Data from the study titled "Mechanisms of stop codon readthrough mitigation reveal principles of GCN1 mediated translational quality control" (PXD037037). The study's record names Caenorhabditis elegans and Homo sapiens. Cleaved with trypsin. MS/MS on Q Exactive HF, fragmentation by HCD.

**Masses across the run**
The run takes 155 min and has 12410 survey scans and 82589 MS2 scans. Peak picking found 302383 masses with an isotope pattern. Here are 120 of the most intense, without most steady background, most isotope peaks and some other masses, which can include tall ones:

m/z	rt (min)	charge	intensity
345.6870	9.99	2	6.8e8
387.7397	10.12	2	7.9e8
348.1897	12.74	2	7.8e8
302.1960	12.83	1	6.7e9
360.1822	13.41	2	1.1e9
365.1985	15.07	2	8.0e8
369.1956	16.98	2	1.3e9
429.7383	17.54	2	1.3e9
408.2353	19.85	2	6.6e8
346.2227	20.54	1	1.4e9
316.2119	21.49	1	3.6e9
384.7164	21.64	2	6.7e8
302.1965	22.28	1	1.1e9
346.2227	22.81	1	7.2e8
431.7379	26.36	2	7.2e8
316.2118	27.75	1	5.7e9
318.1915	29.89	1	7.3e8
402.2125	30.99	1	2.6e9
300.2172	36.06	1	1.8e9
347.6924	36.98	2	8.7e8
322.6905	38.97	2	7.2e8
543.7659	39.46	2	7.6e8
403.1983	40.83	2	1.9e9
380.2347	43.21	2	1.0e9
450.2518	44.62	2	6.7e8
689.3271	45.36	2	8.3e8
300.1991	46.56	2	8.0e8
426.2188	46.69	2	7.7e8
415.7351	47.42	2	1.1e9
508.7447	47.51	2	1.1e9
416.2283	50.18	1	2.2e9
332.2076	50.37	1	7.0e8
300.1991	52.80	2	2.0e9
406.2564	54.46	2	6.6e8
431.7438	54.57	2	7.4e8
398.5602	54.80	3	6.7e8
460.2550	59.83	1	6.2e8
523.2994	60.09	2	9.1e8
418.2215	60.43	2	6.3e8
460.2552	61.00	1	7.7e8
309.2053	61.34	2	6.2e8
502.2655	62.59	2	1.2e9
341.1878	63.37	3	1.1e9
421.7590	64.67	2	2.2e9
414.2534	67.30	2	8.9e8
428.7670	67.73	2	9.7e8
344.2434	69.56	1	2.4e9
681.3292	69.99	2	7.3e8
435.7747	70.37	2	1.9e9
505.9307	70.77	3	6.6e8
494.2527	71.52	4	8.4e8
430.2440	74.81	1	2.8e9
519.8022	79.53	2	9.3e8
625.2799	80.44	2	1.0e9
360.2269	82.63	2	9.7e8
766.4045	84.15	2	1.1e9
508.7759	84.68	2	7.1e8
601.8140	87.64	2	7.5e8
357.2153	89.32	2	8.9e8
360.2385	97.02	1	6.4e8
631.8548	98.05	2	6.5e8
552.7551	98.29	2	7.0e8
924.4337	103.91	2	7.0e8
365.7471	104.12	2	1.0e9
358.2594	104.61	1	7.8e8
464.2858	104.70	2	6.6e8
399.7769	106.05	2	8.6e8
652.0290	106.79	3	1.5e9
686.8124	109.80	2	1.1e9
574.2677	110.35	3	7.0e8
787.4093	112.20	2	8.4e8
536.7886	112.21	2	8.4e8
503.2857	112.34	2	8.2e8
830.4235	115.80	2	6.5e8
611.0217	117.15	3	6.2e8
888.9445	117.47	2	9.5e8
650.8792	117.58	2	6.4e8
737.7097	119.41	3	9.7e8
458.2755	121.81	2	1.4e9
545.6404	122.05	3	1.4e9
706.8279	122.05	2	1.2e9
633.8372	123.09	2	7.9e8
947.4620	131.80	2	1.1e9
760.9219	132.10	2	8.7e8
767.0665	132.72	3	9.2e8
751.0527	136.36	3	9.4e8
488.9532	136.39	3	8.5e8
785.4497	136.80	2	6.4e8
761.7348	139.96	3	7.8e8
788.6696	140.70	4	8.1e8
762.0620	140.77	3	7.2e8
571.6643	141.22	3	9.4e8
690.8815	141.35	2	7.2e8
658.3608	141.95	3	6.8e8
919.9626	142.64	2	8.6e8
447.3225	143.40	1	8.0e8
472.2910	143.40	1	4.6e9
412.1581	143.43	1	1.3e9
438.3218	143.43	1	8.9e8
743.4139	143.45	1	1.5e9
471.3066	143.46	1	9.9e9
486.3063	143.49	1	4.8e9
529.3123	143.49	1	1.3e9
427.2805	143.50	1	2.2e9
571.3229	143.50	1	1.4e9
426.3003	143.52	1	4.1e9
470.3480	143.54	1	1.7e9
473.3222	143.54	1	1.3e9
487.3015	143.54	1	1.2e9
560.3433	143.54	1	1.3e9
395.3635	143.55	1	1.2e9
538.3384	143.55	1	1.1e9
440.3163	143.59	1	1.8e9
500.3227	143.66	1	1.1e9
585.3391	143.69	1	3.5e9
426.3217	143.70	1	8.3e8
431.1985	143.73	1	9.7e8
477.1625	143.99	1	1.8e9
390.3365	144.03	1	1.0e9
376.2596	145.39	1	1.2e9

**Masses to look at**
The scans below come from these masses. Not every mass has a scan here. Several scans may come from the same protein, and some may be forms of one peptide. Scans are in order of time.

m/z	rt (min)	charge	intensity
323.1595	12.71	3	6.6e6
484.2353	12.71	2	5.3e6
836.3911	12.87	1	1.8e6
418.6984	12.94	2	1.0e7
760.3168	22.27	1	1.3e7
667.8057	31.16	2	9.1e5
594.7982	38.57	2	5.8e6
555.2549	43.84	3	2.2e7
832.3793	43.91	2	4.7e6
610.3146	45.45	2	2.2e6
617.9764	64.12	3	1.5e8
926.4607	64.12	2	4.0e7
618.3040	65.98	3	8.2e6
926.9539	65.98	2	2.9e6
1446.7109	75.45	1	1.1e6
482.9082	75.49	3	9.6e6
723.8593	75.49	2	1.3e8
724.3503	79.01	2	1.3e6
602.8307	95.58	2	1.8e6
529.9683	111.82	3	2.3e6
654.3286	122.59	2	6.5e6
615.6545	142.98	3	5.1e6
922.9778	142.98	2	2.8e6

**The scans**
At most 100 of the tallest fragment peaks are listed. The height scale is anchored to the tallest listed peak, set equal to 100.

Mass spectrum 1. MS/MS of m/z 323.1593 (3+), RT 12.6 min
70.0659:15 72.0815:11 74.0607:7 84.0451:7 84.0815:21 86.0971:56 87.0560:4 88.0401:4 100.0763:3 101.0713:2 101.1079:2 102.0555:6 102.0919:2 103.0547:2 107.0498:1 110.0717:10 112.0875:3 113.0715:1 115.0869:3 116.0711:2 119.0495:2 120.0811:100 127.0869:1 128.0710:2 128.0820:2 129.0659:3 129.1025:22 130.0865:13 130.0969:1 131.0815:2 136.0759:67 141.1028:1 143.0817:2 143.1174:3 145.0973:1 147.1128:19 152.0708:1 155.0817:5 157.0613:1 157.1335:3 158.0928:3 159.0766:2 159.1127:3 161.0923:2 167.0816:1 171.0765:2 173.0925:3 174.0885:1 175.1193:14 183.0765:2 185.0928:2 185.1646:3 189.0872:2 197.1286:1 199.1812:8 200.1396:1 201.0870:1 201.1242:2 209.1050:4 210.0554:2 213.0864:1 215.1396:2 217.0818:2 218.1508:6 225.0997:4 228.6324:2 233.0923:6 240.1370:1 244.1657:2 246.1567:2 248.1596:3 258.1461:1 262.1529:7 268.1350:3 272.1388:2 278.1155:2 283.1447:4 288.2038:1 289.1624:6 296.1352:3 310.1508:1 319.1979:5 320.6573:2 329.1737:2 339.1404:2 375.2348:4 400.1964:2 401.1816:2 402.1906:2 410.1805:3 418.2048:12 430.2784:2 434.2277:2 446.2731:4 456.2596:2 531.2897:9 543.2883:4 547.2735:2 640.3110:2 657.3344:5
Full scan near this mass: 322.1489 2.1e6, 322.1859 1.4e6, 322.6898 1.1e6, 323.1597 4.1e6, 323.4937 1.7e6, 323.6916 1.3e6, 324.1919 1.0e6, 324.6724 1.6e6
Fragment assignments: 147.1128 y1; 74.0607 y1++; 248.1596 y2; 319.1979 y3; 456.2596 y4; 228.6324 y4++; 543.2883 y5; 657.3344 y6; 329.1737 y6++; 129.1025 y1-H2O; 130.0865 y1-NH3; 116.0711 y2-NH3++; 640.3110 y6-NH3; 320.6573 y6-NH3++; 402.1906 y7-NH3++; 283.1447 a2; 145.0973 int(AT-CO); 155.0817 int(AT-H2O); 173.0925 int(AT); 209.1050 int(HA); 225.0997 int(SH); 278.1155 int(YN); 296.1352 int(SHA); 310.1508 int(HAT); 339.1404 int(NSH); 410.1805 int(NSHA); 84.0815 K-NH3 immonium; 87.0560 N immonium; 101.1079 K immonium; 110.0717 H immonium; 120.0811 F immonium; 136.0759 Y immonium
Peptide candidates:
1. FYNSHATK - 0.99

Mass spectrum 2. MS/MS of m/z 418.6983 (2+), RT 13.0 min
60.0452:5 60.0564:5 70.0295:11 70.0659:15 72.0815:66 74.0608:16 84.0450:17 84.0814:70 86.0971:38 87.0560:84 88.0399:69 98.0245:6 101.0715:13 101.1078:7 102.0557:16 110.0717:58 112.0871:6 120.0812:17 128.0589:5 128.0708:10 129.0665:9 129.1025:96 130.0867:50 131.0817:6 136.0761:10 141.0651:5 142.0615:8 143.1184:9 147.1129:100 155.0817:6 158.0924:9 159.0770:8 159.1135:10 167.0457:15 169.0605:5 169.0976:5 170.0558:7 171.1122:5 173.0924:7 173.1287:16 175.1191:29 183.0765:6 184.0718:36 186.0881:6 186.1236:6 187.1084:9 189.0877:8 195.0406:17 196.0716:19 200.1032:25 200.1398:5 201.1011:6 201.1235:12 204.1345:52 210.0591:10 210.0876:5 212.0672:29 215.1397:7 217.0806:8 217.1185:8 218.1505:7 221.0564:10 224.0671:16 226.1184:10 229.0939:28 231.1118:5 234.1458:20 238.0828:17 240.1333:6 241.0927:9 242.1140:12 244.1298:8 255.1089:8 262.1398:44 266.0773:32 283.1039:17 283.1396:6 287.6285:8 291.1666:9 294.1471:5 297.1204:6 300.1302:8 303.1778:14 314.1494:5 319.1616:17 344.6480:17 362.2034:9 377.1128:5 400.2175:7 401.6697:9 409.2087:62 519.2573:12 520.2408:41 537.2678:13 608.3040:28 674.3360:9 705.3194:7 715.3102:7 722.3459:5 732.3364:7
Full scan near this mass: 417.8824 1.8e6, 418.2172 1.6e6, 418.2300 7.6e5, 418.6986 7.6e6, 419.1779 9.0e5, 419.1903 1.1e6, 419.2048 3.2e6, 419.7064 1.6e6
Fragment assignments: 147.1129 y1; 262.1398 y2; 409.2087 y3; 537.2678 y4; 608.3040 y5; 722.3459 y6; 229.0939 b2; 300.1302 b3; 129.1025 y1-H2O; 130.0867 y1-NH3; 244.1298 y2-H2O; 519.2573 y4-H2O; 520.2408 y4-NH3; 705.3194 y6-NH3; 212.0672 b2-NH3; 283.1039 b3-NH3; 87.0560 a1; 201.1011 a2; 84.0450 Q-NH3 immonium; 84.0814 K-NH3 immonium; 88.0399 D immonium; 101.0715 Q immonium; 101.1078 K immonium; 120.0812 F immonium
Peptide candidates:
1. NNAQFDK - 0.99

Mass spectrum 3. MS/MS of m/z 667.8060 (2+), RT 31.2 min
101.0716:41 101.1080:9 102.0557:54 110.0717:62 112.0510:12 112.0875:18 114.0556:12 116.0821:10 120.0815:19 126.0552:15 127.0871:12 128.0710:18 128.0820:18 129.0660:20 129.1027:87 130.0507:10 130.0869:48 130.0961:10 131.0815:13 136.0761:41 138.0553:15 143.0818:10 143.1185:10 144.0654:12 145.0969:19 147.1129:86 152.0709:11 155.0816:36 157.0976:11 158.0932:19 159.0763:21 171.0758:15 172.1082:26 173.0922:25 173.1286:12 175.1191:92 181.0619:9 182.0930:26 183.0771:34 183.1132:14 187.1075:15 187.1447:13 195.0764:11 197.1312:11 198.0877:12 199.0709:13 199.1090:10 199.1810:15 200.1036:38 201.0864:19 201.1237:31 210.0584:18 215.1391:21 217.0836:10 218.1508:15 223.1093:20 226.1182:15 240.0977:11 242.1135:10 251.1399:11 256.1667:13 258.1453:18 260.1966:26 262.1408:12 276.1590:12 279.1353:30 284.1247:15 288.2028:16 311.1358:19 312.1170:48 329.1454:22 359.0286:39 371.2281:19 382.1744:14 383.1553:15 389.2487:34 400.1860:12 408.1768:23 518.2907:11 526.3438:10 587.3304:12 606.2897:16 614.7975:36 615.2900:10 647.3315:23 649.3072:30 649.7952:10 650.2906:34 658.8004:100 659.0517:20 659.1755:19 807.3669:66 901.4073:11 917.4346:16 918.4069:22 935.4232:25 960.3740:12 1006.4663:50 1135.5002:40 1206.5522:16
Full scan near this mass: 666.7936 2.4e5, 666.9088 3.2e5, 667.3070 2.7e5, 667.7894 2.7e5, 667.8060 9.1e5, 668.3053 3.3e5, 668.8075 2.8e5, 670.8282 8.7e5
Fragment assignments: 175.1191 y1; 288.2028 y2; 389.2487 y3; 518.2907 y4; 647.3315 y5; 807.3669 y6; 935.4232 y7; 1006.4663 y8; 1135.5002 y9; 1206.5522 y10; 200.1036 b2; 329.1454 b3; 400.1860 b4; 158.0932 y1-NH3; 918.4069 y7-NH3; 182.0930 b2-H2O; 183.0771 b2-NH3; 311.1358 b3-H2O; 312.1170 b3-NH3; 382.1744 b4-H2O; 383.1553 b4-NH3; 101.0716 a1; 172.1082 a2; 658.8004 precursor-H2O++; 102.0557 E immonium; 112.0875 R-NH3 immonium
Peptide candidates:
1. QAEAQC[Carbamidomethyl]EETLR - 0.99

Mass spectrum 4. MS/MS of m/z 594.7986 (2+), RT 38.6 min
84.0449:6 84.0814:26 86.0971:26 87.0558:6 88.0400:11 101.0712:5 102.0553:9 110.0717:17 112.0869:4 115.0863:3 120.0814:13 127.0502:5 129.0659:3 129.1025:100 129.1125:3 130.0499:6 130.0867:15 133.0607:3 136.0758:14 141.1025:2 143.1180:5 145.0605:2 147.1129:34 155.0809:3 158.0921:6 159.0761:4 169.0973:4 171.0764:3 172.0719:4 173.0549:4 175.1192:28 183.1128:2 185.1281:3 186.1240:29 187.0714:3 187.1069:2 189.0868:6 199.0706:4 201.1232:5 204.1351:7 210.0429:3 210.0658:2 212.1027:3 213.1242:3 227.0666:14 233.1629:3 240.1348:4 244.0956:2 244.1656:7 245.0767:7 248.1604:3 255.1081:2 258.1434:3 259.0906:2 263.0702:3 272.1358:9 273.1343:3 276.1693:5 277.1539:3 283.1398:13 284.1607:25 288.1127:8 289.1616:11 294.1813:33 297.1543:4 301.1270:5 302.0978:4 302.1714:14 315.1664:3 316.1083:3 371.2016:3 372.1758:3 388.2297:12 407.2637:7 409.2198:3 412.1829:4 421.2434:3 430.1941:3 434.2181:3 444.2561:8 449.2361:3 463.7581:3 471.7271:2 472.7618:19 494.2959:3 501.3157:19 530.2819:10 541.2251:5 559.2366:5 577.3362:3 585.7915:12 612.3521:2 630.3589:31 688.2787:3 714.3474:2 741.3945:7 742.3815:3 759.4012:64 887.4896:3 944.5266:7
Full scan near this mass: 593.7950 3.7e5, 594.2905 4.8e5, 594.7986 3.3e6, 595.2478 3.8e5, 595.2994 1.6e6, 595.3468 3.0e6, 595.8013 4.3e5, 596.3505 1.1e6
Fragment assignments: 175.1192 y1; 289.1616 y2; 388.2297 y3; 501.3157 y4; 630.3589 y5; 759.4012 y6; 887.4896 y7; 444.2561 y7++; 944.5266 y8; 472.7618 y8++; 530.2819 y9++; 130.0499 b1; 245.0767 b2; 302.0978 b3; 430.1941 b4; 559.2366 b5; 688.2787 b6; 158.0921 y1-NH3; 272.1358 y2-NH3; 371.2016 y3-NH3; 612.3521 y5-H2O; 741.3945 y6-H2O; 742.3815 y6-NH3; 463.7581 y8-H2O++; 227.0666 b2-H2O; 412.1829 b4-H2O; 541.2251 b5-H2O; 102.0553 a1; 585.7915 precursor-H2O++; 297.1543 int(GKE-H2O); 315.1664 int(GKE); 372.1758 int(EEL); 84.0449 E-H2O immonium; 84.0814 K-NH3 immonium; 86.0971 L/I immonium; 87.0558 N immonium; 88.0400 D immonium; 112.0869 R-NH3 immonium; 129.1125 R immonium
Peptide candidates:
1. [Acetyl]-SDGKEELVNR - 0.99

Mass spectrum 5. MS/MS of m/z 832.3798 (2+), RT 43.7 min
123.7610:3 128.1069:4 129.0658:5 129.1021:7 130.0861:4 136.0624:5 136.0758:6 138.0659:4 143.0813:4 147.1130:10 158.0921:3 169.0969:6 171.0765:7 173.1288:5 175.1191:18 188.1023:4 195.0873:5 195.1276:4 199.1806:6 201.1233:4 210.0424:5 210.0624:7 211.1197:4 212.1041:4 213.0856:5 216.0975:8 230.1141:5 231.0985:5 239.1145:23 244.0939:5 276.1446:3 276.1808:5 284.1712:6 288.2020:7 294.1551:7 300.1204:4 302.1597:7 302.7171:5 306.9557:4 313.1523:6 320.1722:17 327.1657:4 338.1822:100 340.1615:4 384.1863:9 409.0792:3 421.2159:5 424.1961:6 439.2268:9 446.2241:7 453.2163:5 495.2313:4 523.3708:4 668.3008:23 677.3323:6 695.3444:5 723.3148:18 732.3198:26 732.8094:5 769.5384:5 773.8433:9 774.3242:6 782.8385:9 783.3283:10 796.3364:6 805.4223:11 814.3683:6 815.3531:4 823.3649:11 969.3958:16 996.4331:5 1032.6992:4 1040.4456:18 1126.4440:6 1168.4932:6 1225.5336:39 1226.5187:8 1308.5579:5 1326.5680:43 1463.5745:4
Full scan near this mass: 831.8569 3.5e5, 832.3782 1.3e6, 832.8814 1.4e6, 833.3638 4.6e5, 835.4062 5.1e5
Fragment assignments: 175.1191 y1; 453.2163 y3; 668.3008 y5; 783.3283 y6; 969.3958 y7; 1040.4456 y8; 1168.4932 y9; 1225.5336 y10; 732.3198 y12++; 782.8385 y13++; 201.1233 b2; 338.1822 b3; 439.2268 b4; 695.3444 b7; 1326.5680 b12; 158.0921 y1-NH3; 723.3148 y12-H2O++; 773.8433 y13-H2O++; 774.3242 y13-NH3++; 320.1722 b3-H2O; 421.2159 b4-H2O; 677.3323 b7-H2O; 1308.5579 b12-H2O; 173.1288 a2; 823.3649 precursor-H2O++; 188.1023 int(QS-CO); 211.1197 int(TH-CO); 216.0975 int(QS); 239.1145 int(TH); 244.0939 int(DQ); 340.1615 int(THT); 424.1961 int(HTGQ); 136.0758 Y immonium
Peptide candidates:
1. VTHTGQAWDQSDYR - 0.99

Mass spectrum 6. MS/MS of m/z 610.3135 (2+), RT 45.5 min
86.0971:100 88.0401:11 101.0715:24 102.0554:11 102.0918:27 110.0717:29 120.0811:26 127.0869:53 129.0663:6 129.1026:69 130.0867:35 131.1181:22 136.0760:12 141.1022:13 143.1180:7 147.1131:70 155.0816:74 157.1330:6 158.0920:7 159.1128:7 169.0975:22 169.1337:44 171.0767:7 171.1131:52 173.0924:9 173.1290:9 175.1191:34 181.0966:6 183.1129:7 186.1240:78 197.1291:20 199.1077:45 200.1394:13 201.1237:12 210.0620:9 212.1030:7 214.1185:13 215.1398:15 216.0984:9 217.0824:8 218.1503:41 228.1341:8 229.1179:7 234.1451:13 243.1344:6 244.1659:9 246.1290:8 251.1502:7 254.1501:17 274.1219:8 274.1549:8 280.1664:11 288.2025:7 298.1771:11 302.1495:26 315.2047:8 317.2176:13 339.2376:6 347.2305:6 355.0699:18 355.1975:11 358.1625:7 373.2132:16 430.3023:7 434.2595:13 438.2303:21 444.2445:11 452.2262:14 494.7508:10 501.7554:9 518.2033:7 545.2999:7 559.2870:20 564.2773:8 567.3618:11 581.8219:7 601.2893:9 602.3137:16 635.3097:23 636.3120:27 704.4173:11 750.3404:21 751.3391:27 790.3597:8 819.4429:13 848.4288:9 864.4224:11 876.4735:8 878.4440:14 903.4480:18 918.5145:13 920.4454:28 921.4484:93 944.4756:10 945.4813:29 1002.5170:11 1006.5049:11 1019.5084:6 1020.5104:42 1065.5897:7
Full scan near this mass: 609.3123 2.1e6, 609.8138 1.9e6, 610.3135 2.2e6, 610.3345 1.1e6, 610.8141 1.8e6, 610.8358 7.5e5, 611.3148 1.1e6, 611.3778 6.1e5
Fragment assignments: 147.1131 y1; 234.1451 y2; 347.2305 y3; 434.2595 y4; 878.4440 y8; 1006.5049 y9; 214.1185 b2; 129.1026 y1-H2O; 130.0867 y1-NH3; 494.7508 y9-H2O++; 186.1240 a2; 86.0971 L/I immonium; 101.0715 Q immonium; 102.0554 E immonium
Peptide candidates:
1. NVQSEEVSISK - 0.85

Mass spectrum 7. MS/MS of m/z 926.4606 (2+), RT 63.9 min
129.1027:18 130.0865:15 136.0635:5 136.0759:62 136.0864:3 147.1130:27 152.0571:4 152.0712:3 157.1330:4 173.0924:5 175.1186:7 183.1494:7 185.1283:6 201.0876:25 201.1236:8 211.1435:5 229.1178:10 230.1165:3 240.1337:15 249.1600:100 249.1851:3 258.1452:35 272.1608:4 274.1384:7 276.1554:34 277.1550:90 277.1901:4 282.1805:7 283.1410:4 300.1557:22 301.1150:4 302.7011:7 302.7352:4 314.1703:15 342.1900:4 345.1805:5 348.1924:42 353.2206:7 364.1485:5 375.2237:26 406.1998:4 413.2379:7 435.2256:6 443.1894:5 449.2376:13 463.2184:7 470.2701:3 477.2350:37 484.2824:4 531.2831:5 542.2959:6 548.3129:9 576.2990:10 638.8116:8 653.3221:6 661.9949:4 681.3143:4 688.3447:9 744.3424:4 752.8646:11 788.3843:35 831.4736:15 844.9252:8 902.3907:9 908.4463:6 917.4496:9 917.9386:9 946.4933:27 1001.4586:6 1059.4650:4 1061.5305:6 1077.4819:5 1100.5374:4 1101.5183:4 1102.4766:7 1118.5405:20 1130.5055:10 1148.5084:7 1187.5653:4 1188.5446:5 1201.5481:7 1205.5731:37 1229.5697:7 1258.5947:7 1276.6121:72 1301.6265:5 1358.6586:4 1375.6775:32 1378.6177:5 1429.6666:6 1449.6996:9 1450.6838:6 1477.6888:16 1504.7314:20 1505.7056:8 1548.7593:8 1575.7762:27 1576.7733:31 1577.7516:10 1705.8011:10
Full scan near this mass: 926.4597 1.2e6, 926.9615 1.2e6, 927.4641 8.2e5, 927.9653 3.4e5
Fragment assignments: 147.1130 y1; 276.1554 y2; 375.2237 y3; 831.4736 y7; 946.4933 y8; 1061.5305 y9; 1118.5405 y10; 1205.5731 y11; 1276.6121 y12; 638.8116 y12++; 1375.6775 y13; 688.3447 y13++; 1504.7314 y14; 752.8646 y14++; 1575.7762 y15; 788.3843 y15++; 844.9252 y16++; 277.1550 b2; 348.1924 b3; 477.2350 b4; 576.2990 b5; 1378.6177 b13; 1477.6888 b14; 1576.7733 b15; 1705.8011 b16; 129.1027 y1-H2O; 130.0865 y1-NH3; 258.1452 y2-H2O; 1100.5374 y10-H2O; 1101.5183 y10-NH3; 1187.5653 y11-H2O; 1188.5446 y11-NH3; 1258.5947 y12-H2O; 1358.6586 y13-NH3; 744.3424 y14-NH3++; 249.1600 a2; 449.2376 a4; 1449.6996 a14; 1548.7593 a15; 917.4496 precursor-H2O++; 917.9386 precursor-NH3++; 157.1330 int(LA-CO); 173.0924 int(AE-CO); 185.1283 int(LA); 201.0876 int(AE); 201.1236 int(EV-CO); 229.1178 int(EV); 300.1557 int(AEV); 314.1703 int(LAE); 413.2379 int(LAEV); 136.0759 Y immonium
Peptide candidates:
1. YLAEVASGDDRNSVVEK - 0.99

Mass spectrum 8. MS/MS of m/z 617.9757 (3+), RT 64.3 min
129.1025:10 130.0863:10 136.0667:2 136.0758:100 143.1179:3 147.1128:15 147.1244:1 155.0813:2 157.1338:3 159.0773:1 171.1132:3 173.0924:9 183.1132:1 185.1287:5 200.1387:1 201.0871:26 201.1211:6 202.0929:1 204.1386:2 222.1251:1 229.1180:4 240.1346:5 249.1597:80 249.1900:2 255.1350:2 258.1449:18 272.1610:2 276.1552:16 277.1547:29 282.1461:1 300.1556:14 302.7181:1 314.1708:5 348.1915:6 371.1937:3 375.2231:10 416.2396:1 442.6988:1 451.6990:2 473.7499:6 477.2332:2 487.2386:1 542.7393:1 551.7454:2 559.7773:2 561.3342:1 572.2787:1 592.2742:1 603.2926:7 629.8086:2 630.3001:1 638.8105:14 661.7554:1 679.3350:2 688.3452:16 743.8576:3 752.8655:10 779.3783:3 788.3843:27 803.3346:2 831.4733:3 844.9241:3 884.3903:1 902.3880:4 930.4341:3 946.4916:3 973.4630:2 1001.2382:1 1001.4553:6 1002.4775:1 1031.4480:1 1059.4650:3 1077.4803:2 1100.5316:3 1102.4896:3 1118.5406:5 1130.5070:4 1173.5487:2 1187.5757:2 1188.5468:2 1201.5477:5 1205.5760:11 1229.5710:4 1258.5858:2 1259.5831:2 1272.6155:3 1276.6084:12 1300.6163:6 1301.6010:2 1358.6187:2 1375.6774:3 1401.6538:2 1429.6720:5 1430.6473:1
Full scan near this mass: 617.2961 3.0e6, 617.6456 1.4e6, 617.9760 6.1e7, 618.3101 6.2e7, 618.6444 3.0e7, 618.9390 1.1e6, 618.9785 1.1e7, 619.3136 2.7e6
The same neutral mass as scan 7, at another charge and at about the same time. The peaks in common include scan 7's y11, y12, y12++, y13, y13++, y14++, y15++ and y16++.
Fragment assignments: 147.1128 y1; 276.1552 y2; 375.2231 y3; 831.4733 y7; 416.2396 y7++; 946.4916 y8; 473.7499 y8++; 1118.5406 y10; 559.7773 y10++; 1205.5760 y11; 603.2926 y11++; 1276.6084 y12; 638.8105 y12++; 1375.6774 y13; 688.3452 y13++; 752.8655 y14++; 788.3843 y15++; 844.9241 y16++; 277.1547 b2; 348.1915 b3; 477.2332 b4; 129.1025 y1-H2O; 130.0863 y1-NH3; 258.1449 y2-H2O; 272.1610 y5-H2O++; 1100.5316 y10-H2O; 1187.5757 y11-H2O; 1188.5468 y11-NH3; 1258.5858 y12-H2O; 1259.5831 y12-NH3; 629.8086 y12-H2O++; 630.3001 y12-NH3++; 679.3350 y13-H2O++; 743.8576 y14-H2O++; 779.3783 y15-H2O++; 249.1597 a2; 143.1179 int(VA-CO); 157.1338 int(LA-CO); 159.0773 int(AS); 171.1132 int(VA); 173.0924 int(AE-CO); 185.1287 int(LA); 201.0871 int(AE); 229.1180 int(EV); 282.1461 int(AEV-H2O); 300.1556 int(AEV); 314.1708 int(LAE); 371.1937 int(AEVA); 136.0758 Y immonium; 202.0929 int(AE) iso1
Peptide candidates:
1. YLAEVASGDDRNSVVEK - 0.99

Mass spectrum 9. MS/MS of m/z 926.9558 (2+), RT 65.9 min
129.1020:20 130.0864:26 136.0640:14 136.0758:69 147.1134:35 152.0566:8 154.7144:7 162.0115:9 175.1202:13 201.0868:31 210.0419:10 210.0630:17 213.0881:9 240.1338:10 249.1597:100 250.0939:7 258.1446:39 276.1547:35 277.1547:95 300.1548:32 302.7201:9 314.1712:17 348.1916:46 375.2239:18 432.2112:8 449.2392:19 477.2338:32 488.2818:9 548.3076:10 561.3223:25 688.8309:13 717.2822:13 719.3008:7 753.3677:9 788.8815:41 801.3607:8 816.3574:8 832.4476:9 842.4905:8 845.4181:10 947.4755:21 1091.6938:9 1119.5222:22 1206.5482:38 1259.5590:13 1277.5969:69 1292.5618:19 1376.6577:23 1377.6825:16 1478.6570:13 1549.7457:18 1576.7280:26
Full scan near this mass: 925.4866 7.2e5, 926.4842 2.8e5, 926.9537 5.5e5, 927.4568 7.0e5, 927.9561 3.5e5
Relative to scan 7, the neutral mass is about 0.99 Da heavier. Recurring here: that scan's b2, b3, b4, y1, y2 and y3. Shifted by that mass: scan 7's b14 to 1478.6570, y7 to 832.4476, y8 to 947.4755, y10 to 1119.5222, y11 to 1206.5482.
Fragment assignments: 147.1134 y1; 276.1547 y2; 375.2239 y3; 561.3223 y5; 832.4476 y7; 947.4755 y8; 1119.5222 y10; 1206.5482 y11; 1277.5969 y12; 1376.6577 y13; 688.8309 y13++; 753.3677 y14++; 1576.7280 y15; 788.8815 y15++; 845.4181 y16++; 277.1547 b2; 348.1916 b3; 477.2338 b4; 1292.5618 b12; 1478.6570 b14; 129.1020 y1-H2O; 130.0864 y1-NH3; 258.1446 y2-H2O; 249.1597 a2; 449.2392 a4; 201.0868 int(AE); 300.1548 int(AEV); 314.1712 int(LAE); 136.0758 Y immonium
Peptide candidates:
1. YLAEVASGDDRN[Deamidated]SVVEK - 0.99

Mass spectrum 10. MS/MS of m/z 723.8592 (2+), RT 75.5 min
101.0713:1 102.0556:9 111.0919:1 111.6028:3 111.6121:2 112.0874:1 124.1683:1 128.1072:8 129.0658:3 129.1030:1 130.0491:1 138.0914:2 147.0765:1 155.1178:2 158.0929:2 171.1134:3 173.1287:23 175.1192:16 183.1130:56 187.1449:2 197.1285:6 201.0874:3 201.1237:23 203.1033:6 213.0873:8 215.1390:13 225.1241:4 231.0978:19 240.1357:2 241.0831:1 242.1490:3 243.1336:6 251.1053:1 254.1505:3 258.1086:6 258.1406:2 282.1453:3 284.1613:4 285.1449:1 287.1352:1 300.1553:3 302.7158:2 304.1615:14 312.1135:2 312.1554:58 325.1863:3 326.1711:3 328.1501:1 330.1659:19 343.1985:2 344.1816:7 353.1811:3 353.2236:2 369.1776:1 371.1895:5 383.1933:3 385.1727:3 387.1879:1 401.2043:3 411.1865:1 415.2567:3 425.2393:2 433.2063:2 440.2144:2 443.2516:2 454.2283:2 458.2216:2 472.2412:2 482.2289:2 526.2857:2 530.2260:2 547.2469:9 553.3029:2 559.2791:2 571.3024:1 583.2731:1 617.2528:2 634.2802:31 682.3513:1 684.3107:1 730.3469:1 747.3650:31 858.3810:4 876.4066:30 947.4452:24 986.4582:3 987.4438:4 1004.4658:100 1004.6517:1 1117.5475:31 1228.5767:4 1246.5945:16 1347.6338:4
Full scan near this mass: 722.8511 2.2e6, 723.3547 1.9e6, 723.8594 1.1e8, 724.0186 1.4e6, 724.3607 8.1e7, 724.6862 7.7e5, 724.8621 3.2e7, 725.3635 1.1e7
Fragment assignments: 175.1192 y1; 304.1615 y2; 433.2063 y3; 547.2469 y4; 634.2802 y5; 747.3650 y6; 876.4066 y7; 947.4452 y8; 1004.4658 y9; 1117.5475 y10; 559.2791 y10++; 1246.5945 y11; 1347.6338 y12; 201.1237 b2; 330.1659 b3; 443.2516 b4; 158.0929 y1-NH3; 287.1352 y2-NH3; 530.2260 y4-NH3; 617.2528 y5-NH3; 986.4582 y9-H2O; 987.4438 y9-NH3; 1228.5767 y11-H2O; 183.1130 b2-H2O; 312.1554 b3-H2O; 425.2393 b4-H2O; 553.3029 b6-H2O; 173.1287 a2; 415.2567 a4; 101.0713 int(GA-CO); 129.0658 int(GA); 171.1134 int(LG); 201.0874 int(AE); 203.1033 int(TE-CO); 213.0873 int(TE-H2O); 215.1390 int(EL-CO); 225.1241 int(EL-H2O); 231.0978 int(TE); 242.1490 int(LGA); 243.1336 int(EL); 258.1086 int(GAE); 282.1453 int(ELG-H2O); 300.1553 int(ELG); 326.1711 int(TEL-H2O); 344.1816 int(TEL); 401.2043 int(TELG); 102.0556 E immonium; 112.0874 R-NH3 immonium
Peptide candidates:
1. VTELGAELSNEER - 0.99

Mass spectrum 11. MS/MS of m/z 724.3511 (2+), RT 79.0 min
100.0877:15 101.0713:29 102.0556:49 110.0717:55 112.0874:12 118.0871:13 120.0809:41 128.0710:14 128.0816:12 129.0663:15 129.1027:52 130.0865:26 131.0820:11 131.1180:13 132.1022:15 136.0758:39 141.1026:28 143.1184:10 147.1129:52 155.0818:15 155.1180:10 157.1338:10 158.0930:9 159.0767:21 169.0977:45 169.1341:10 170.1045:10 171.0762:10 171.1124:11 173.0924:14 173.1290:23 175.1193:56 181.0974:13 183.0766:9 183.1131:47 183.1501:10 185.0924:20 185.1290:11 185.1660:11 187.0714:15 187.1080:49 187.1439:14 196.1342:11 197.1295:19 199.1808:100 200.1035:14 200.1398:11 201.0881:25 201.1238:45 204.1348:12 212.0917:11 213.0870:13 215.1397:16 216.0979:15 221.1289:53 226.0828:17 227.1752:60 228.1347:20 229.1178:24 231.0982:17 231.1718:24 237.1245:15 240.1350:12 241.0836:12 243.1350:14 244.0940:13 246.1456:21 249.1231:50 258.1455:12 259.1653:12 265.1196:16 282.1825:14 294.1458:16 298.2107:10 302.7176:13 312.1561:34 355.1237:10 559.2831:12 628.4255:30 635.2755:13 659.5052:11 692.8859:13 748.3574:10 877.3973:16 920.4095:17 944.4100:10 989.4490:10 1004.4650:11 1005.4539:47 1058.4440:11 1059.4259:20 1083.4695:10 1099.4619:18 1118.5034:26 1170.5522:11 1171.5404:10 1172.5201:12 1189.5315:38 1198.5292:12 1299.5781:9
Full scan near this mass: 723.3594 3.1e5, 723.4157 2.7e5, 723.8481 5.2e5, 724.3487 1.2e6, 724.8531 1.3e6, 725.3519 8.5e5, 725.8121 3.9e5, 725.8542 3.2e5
Against scan 10, the neutral mass is about 0.98 Da heavier. Shared peaks include scan 10's b2 and y1. Shifted by that mass: that scan's y5 to 635.2755, y6 to 748.3574, y7 to 877.3973, y9 to 1005.4539.
Fragment assignments: 175.1193 y1; 635.2755 y5; 748.3574 y6; 877.3973 y7; 1005.4539 y9; 201.1238 b2; 158.0930 y1-NH3; 183.1131 b2-H2O; 312.1561 b3-H2O; 173.1290 a2; 102.0556 E immonium; 112.0874 R-NH3 immonium
Peptide candidates:
1. VTELGAELSN[Deamidated]EER - 0.80

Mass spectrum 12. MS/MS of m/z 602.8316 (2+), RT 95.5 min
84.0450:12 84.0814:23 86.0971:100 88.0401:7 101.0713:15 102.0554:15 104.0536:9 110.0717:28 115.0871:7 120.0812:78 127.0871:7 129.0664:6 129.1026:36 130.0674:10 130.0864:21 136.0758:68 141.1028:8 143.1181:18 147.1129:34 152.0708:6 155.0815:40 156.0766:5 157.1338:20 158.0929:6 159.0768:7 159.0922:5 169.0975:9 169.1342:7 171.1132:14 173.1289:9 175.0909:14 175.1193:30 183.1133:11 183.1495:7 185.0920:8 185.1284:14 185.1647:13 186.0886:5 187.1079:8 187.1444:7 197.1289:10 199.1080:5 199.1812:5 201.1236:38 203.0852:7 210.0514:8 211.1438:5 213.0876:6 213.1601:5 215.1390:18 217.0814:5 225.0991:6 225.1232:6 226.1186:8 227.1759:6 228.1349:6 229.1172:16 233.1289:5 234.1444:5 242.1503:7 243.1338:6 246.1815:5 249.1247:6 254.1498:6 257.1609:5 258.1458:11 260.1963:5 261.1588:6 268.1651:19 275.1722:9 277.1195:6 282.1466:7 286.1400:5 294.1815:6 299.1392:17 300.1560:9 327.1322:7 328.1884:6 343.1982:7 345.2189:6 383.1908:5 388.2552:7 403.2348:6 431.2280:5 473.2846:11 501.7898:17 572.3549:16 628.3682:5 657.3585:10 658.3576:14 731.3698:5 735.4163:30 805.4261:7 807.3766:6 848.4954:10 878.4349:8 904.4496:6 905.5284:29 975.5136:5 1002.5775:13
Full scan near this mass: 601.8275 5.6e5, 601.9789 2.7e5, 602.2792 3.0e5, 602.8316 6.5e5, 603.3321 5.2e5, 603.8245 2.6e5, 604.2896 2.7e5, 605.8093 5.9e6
Fragment assignments: 175.1193 y1; 345.2189 y3; 473.2846 y4; 572.3549 y5; 735.4163 y6; 848.4954 y7; 905.5284 y8; 1002.5775 y9; 501.7898 y9++; 203.0852 b2; 158.0929 y1-NH3; 257.1609 y2-NH3; 175.0909 a2; 226.1186 int(APG); 268.1651 int(PGL); 431.2280 int(PGLY); 658.3576 int(PGLYVQ); 84.0450 Q-NH3 immonium; 86.0971 L/I immonium; 101.0713 Q immonium; 104.0536 M immonium; 136.0758 Y immonium
Peptide candidates:
1. MAPGLYVQAVR - 0.99

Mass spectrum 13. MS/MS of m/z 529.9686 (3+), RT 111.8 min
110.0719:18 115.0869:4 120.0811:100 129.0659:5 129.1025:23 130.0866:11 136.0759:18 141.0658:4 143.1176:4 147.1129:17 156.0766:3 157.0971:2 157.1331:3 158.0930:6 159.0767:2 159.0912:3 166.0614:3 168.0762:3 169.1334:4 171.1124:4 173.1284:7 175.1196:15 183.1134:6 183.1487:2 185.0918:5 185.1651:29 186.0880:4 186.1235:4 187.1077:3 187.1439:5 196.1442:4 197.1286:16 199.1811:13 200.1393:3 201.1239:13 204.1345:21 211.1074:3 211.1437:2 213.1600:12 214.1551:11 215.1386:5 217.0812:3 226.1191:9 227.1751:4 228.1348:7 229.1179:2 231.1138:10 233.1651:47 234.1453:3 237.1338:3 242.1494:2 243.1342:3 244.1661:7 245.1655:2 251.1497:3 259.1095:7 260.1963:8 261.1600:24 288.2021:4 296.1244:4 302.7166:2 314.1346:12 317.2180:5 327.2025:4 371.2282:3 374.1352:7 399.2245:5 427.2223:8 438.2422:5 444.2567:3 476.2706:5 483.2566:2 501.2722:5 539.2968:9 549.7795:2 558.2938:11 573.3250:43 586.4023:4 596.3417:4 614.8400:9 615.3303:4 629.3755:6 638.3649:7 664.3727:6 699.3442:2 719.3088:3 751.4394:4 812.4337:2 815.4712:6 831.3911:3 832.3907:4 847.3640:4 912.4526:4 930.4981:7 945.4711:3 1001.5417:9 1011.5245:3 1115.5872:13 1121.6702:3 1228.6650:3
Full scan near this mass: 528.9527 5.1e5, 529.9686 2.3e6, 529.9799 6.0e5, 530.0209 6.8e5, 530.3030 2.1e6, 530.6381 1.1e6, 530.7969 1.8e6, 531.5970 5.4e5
Fragment assignments: 147.1129 y1; 204.1345 y2; 317.2180 y3; 586.4023 y5; 815.4712 y7; 930.4981 y8; 1001.5417 y9; 501.2722 y9++; 1115.5872 y10; 558.2938 y10++; 1228.6650 y11; 614.8400 y11++; 664.3727 y12++; 261.1600 b2; 129.1025 y1-H2O; 130.0866 y1-NH3; 186.1235 y2-H2O; 187.1077 y2-NH3; 549.7795 y10-NH3++; 233.1651 a2; 327.2025 int(VLN); 120.0811 F immonium
Peptide candidates:
1. FLVLNADNDRIIGK - 0.99

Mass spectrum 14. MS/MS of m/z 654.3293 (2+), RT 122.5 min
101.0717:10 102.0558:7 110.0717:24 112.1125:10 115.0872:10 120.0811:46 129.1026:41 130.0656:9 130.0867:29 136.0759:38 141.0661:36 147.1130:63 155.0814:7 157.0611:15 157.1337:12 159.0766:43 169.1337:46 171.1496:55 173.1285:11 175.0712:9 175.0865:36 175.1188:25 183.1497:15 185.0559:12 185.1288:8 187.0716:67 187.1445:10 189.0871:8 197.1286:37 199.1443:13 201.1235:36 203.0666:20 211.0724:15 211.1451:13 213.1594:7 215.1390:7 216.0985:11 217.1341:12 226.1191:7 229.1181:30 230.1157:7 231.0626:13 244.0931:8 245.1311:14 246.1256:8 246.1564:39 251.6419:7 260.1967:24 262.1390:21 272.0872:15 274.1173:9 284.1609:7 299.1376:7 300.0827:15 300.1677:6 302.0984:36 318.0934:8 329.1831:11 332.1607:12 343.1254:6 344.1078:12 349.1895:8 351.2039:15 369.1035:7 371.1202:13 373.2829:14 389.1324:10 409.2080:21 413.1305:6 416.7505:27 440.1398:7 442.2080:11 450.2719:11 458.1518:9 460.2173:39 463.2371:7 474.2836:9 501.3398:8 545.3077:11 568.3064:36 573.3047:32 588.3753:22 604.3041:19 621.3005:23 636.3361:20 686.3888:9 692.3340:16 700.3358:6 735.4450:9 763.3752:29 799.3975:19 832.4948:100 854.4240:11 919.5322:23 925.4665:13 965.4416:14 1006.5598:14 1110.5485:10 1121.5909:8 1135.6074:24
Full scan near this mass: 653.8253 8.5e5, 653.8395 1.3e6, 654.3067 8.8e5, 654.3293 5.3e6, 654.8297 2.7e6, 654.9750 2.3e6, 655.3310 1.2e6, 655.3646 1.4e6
Fragment assignments: 147.1130 y1; 260.1967 y2; 373.2829 y3; 501.3398 y4; 588.3753 y5; 735.4450 y6; 832.4948 y7; 416.7505 y7++; 919.5322 y8; 1006.5598 y9; 1121.5909 y10; 187.0716 b2; 302.0984 b3; 389.1324 b4; 129.1026 y1-H2O; 130.0867 y1-NH3; 371.1202 b4-H2O; 458.1518 b5-H2O; 159.0766 a2; 300.0827 int(DDS-H2O); 318.0934 int(DDS); 329.1831 int(SQI); 332.1607 int(SPF); 460.2173 int(PFSQ); 573.3047 int(PFSQI); 686.3888 int(PFSQIL); 101.0717 Q immonium; 120.0811 F immonium
Peptide candidates:
1. ADDSSPFSQILK - 0.99

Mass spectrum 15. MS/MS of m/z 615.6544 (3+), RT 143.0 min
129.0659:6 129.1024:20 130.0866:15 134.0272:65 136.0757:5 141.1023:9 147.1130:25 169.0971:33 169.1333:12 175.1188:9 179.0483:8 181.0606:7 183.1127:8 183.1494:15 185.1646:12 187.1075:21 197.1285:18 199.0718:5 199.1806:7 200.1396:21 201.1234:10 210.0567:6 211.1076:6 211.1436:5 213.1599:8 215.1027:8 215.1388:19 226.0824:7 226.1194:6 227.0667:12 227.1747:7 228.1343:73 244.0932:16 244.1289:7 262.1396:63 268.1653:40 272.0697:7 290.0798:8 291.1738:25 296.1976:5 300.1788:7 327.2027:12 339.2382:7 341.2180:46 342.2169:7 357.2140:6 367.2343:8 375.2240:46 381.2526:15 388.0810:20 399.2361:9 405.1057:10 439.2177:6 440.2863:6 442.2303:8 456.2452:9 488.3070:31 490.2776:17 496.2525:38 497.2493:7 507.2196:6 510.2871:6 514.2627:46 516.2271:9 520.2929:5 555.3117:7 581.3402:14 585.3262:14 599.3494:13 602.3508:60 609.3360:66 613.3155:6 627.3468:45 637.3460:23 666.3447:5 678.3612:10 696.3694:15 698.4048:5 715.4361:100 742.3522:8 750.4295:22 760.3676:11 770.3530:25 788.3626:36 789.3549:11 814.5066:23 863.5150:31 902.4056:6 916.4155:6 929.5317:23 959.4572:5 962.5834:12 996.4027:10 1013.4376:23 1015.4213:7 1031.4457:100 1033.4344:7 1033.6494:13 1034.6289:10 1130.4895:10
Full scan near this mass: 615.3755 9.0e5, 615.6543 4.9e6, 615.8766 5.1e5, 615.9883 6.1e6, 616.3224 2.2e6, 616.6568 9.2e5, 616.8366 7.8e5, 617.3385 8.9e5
Fragment assignments: 147.1130 y1; 262.1396 y2; 375.2240 y3; 488.3070 y4; 602.3508 y5; 715.4361 y6; 814.5066 y7; 929.5317 y8; 666.3447 y11++; 399.2361 b3; 514.2627 b4; 627.3468 b5; 916.4155 b7; 1031.4457 b8; 516.2271 b8++; 129.1024 y1-H2O; 130.0866 y1-NH3; 244.1289 y2-H2O; 357.2140 y3-H2O; 585.3262 y5-NH3; 698.4048 y6-NH3; 496.2525 b4-H2O; 609.3360 b5-H2O; 770.3530 b6-NH3; 1013.4376 b8-H2O; 507.2196 b8-H2O++; 215.1388 a2; 599.3494 a5; 185.1646 int(VL-CO); 187.1075 int(DV-CO); 199.1806 int(LL-CO); 200.1396 int(LN-CO); 213.1599 int(VL); 215.1027 int(DV); 227.1747 int(LL); 228.1343 int(LN); 290.0798 int(C[Carbamidomethyl]Q[Deamidated]); 327.2027 int(VLN); 341.2180 int(LNL); 405.1057 int(C[Carbamidomethyl]Q[Deamidated]D); 440.2863 int(VLNL); 442.2303 int(DVLN); 456.2452 int(NLLD)
Peptide candidates:
1. ELRDIC[Carbamidomethyl]Q[Deamidated]DVLNLLDK - 0.99

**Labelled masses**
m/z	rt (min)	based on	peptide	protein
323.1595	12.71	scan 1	FYNSHATK	nduf-6
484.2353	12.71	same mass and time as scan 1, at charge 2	FYNSHATK	nduf-6
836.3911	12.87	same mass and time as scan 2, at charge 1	NNAQFDK	nduf-6
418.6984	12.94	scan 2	NNAQFDK	nduf-6
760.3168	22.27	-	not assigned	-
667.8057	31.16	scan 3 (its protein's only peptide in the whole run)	QAEAQC[Carbamidomethyl]EETLR	mdt-22 (rests on one peptide)
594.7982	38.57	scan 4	[Acetyl]-SDGKEELVNR	ftt-2
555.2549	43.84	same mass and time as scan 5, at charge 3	VTHTGQAWDQSDYR	nduf-6
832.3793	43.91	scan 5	VTHTGQAWDQSDYR	nduf-6
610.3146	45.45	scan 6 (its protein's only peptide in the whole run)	NVQSEEVSISK	nse-4 (rests on one peptide)
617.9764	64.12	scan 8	YLAEVASGDDRNSVVEK	ftt-2
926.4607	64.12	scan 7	YLAEVASGDDRNSVVEK	ftt-2
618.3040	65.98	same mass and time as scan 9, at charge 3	YLAEVASGDDRN[Deamidated]SVVEK	ftt-2
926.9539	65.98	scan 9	YLAEVASGDDRN[Deamidated]SVVEK	ftt-2
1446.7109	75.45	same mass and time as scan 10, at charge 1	VTELGAELSNEER	ftt-2
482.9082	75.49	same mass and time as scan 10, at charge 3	VTELGAELSNEER	ftt-2
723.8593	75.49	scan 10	VTELGAELSNEER	ftt-2
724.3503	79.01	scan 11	VTELGAELSN[Deamidated]EER (uncertain)	ftt-2, if the peptide is right
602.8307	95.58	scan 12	MAPGLYVQAVR	erl-1
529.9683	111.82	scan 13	FLVLNADNDRIIGK	pfn-3
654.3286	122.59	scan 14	ADDSSPFSQILK	far-3
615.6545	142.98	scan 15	ELRDIC[Carbamidomethyl]Q[Deamidated]DVLNLLDK	ftt-2
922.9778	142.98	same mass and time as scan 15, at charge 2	ELRDIC[Carbamidomethyl]Q[Deamidated]DVLNLLDK	ftt-2

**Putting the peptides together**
- Scans 1, 2 and 5: 3 peptides of Probable NADH dehydrogenase [ubiquinone] iron-sulfur protein 6, mitochondrial (nduf-6, Q19724). These scans cover residues 35-55 and 122-129 of its 140 residues.
- Scans 4, 7, 8, 9, 10 and 15: 4 peptides of 14-3-3-like protein 2 (ftt-2, Q20655). These scans cover residues 2-11, 31-43, 91-105 and 130-146 of its 248 residues. Scan 11 may belong here too.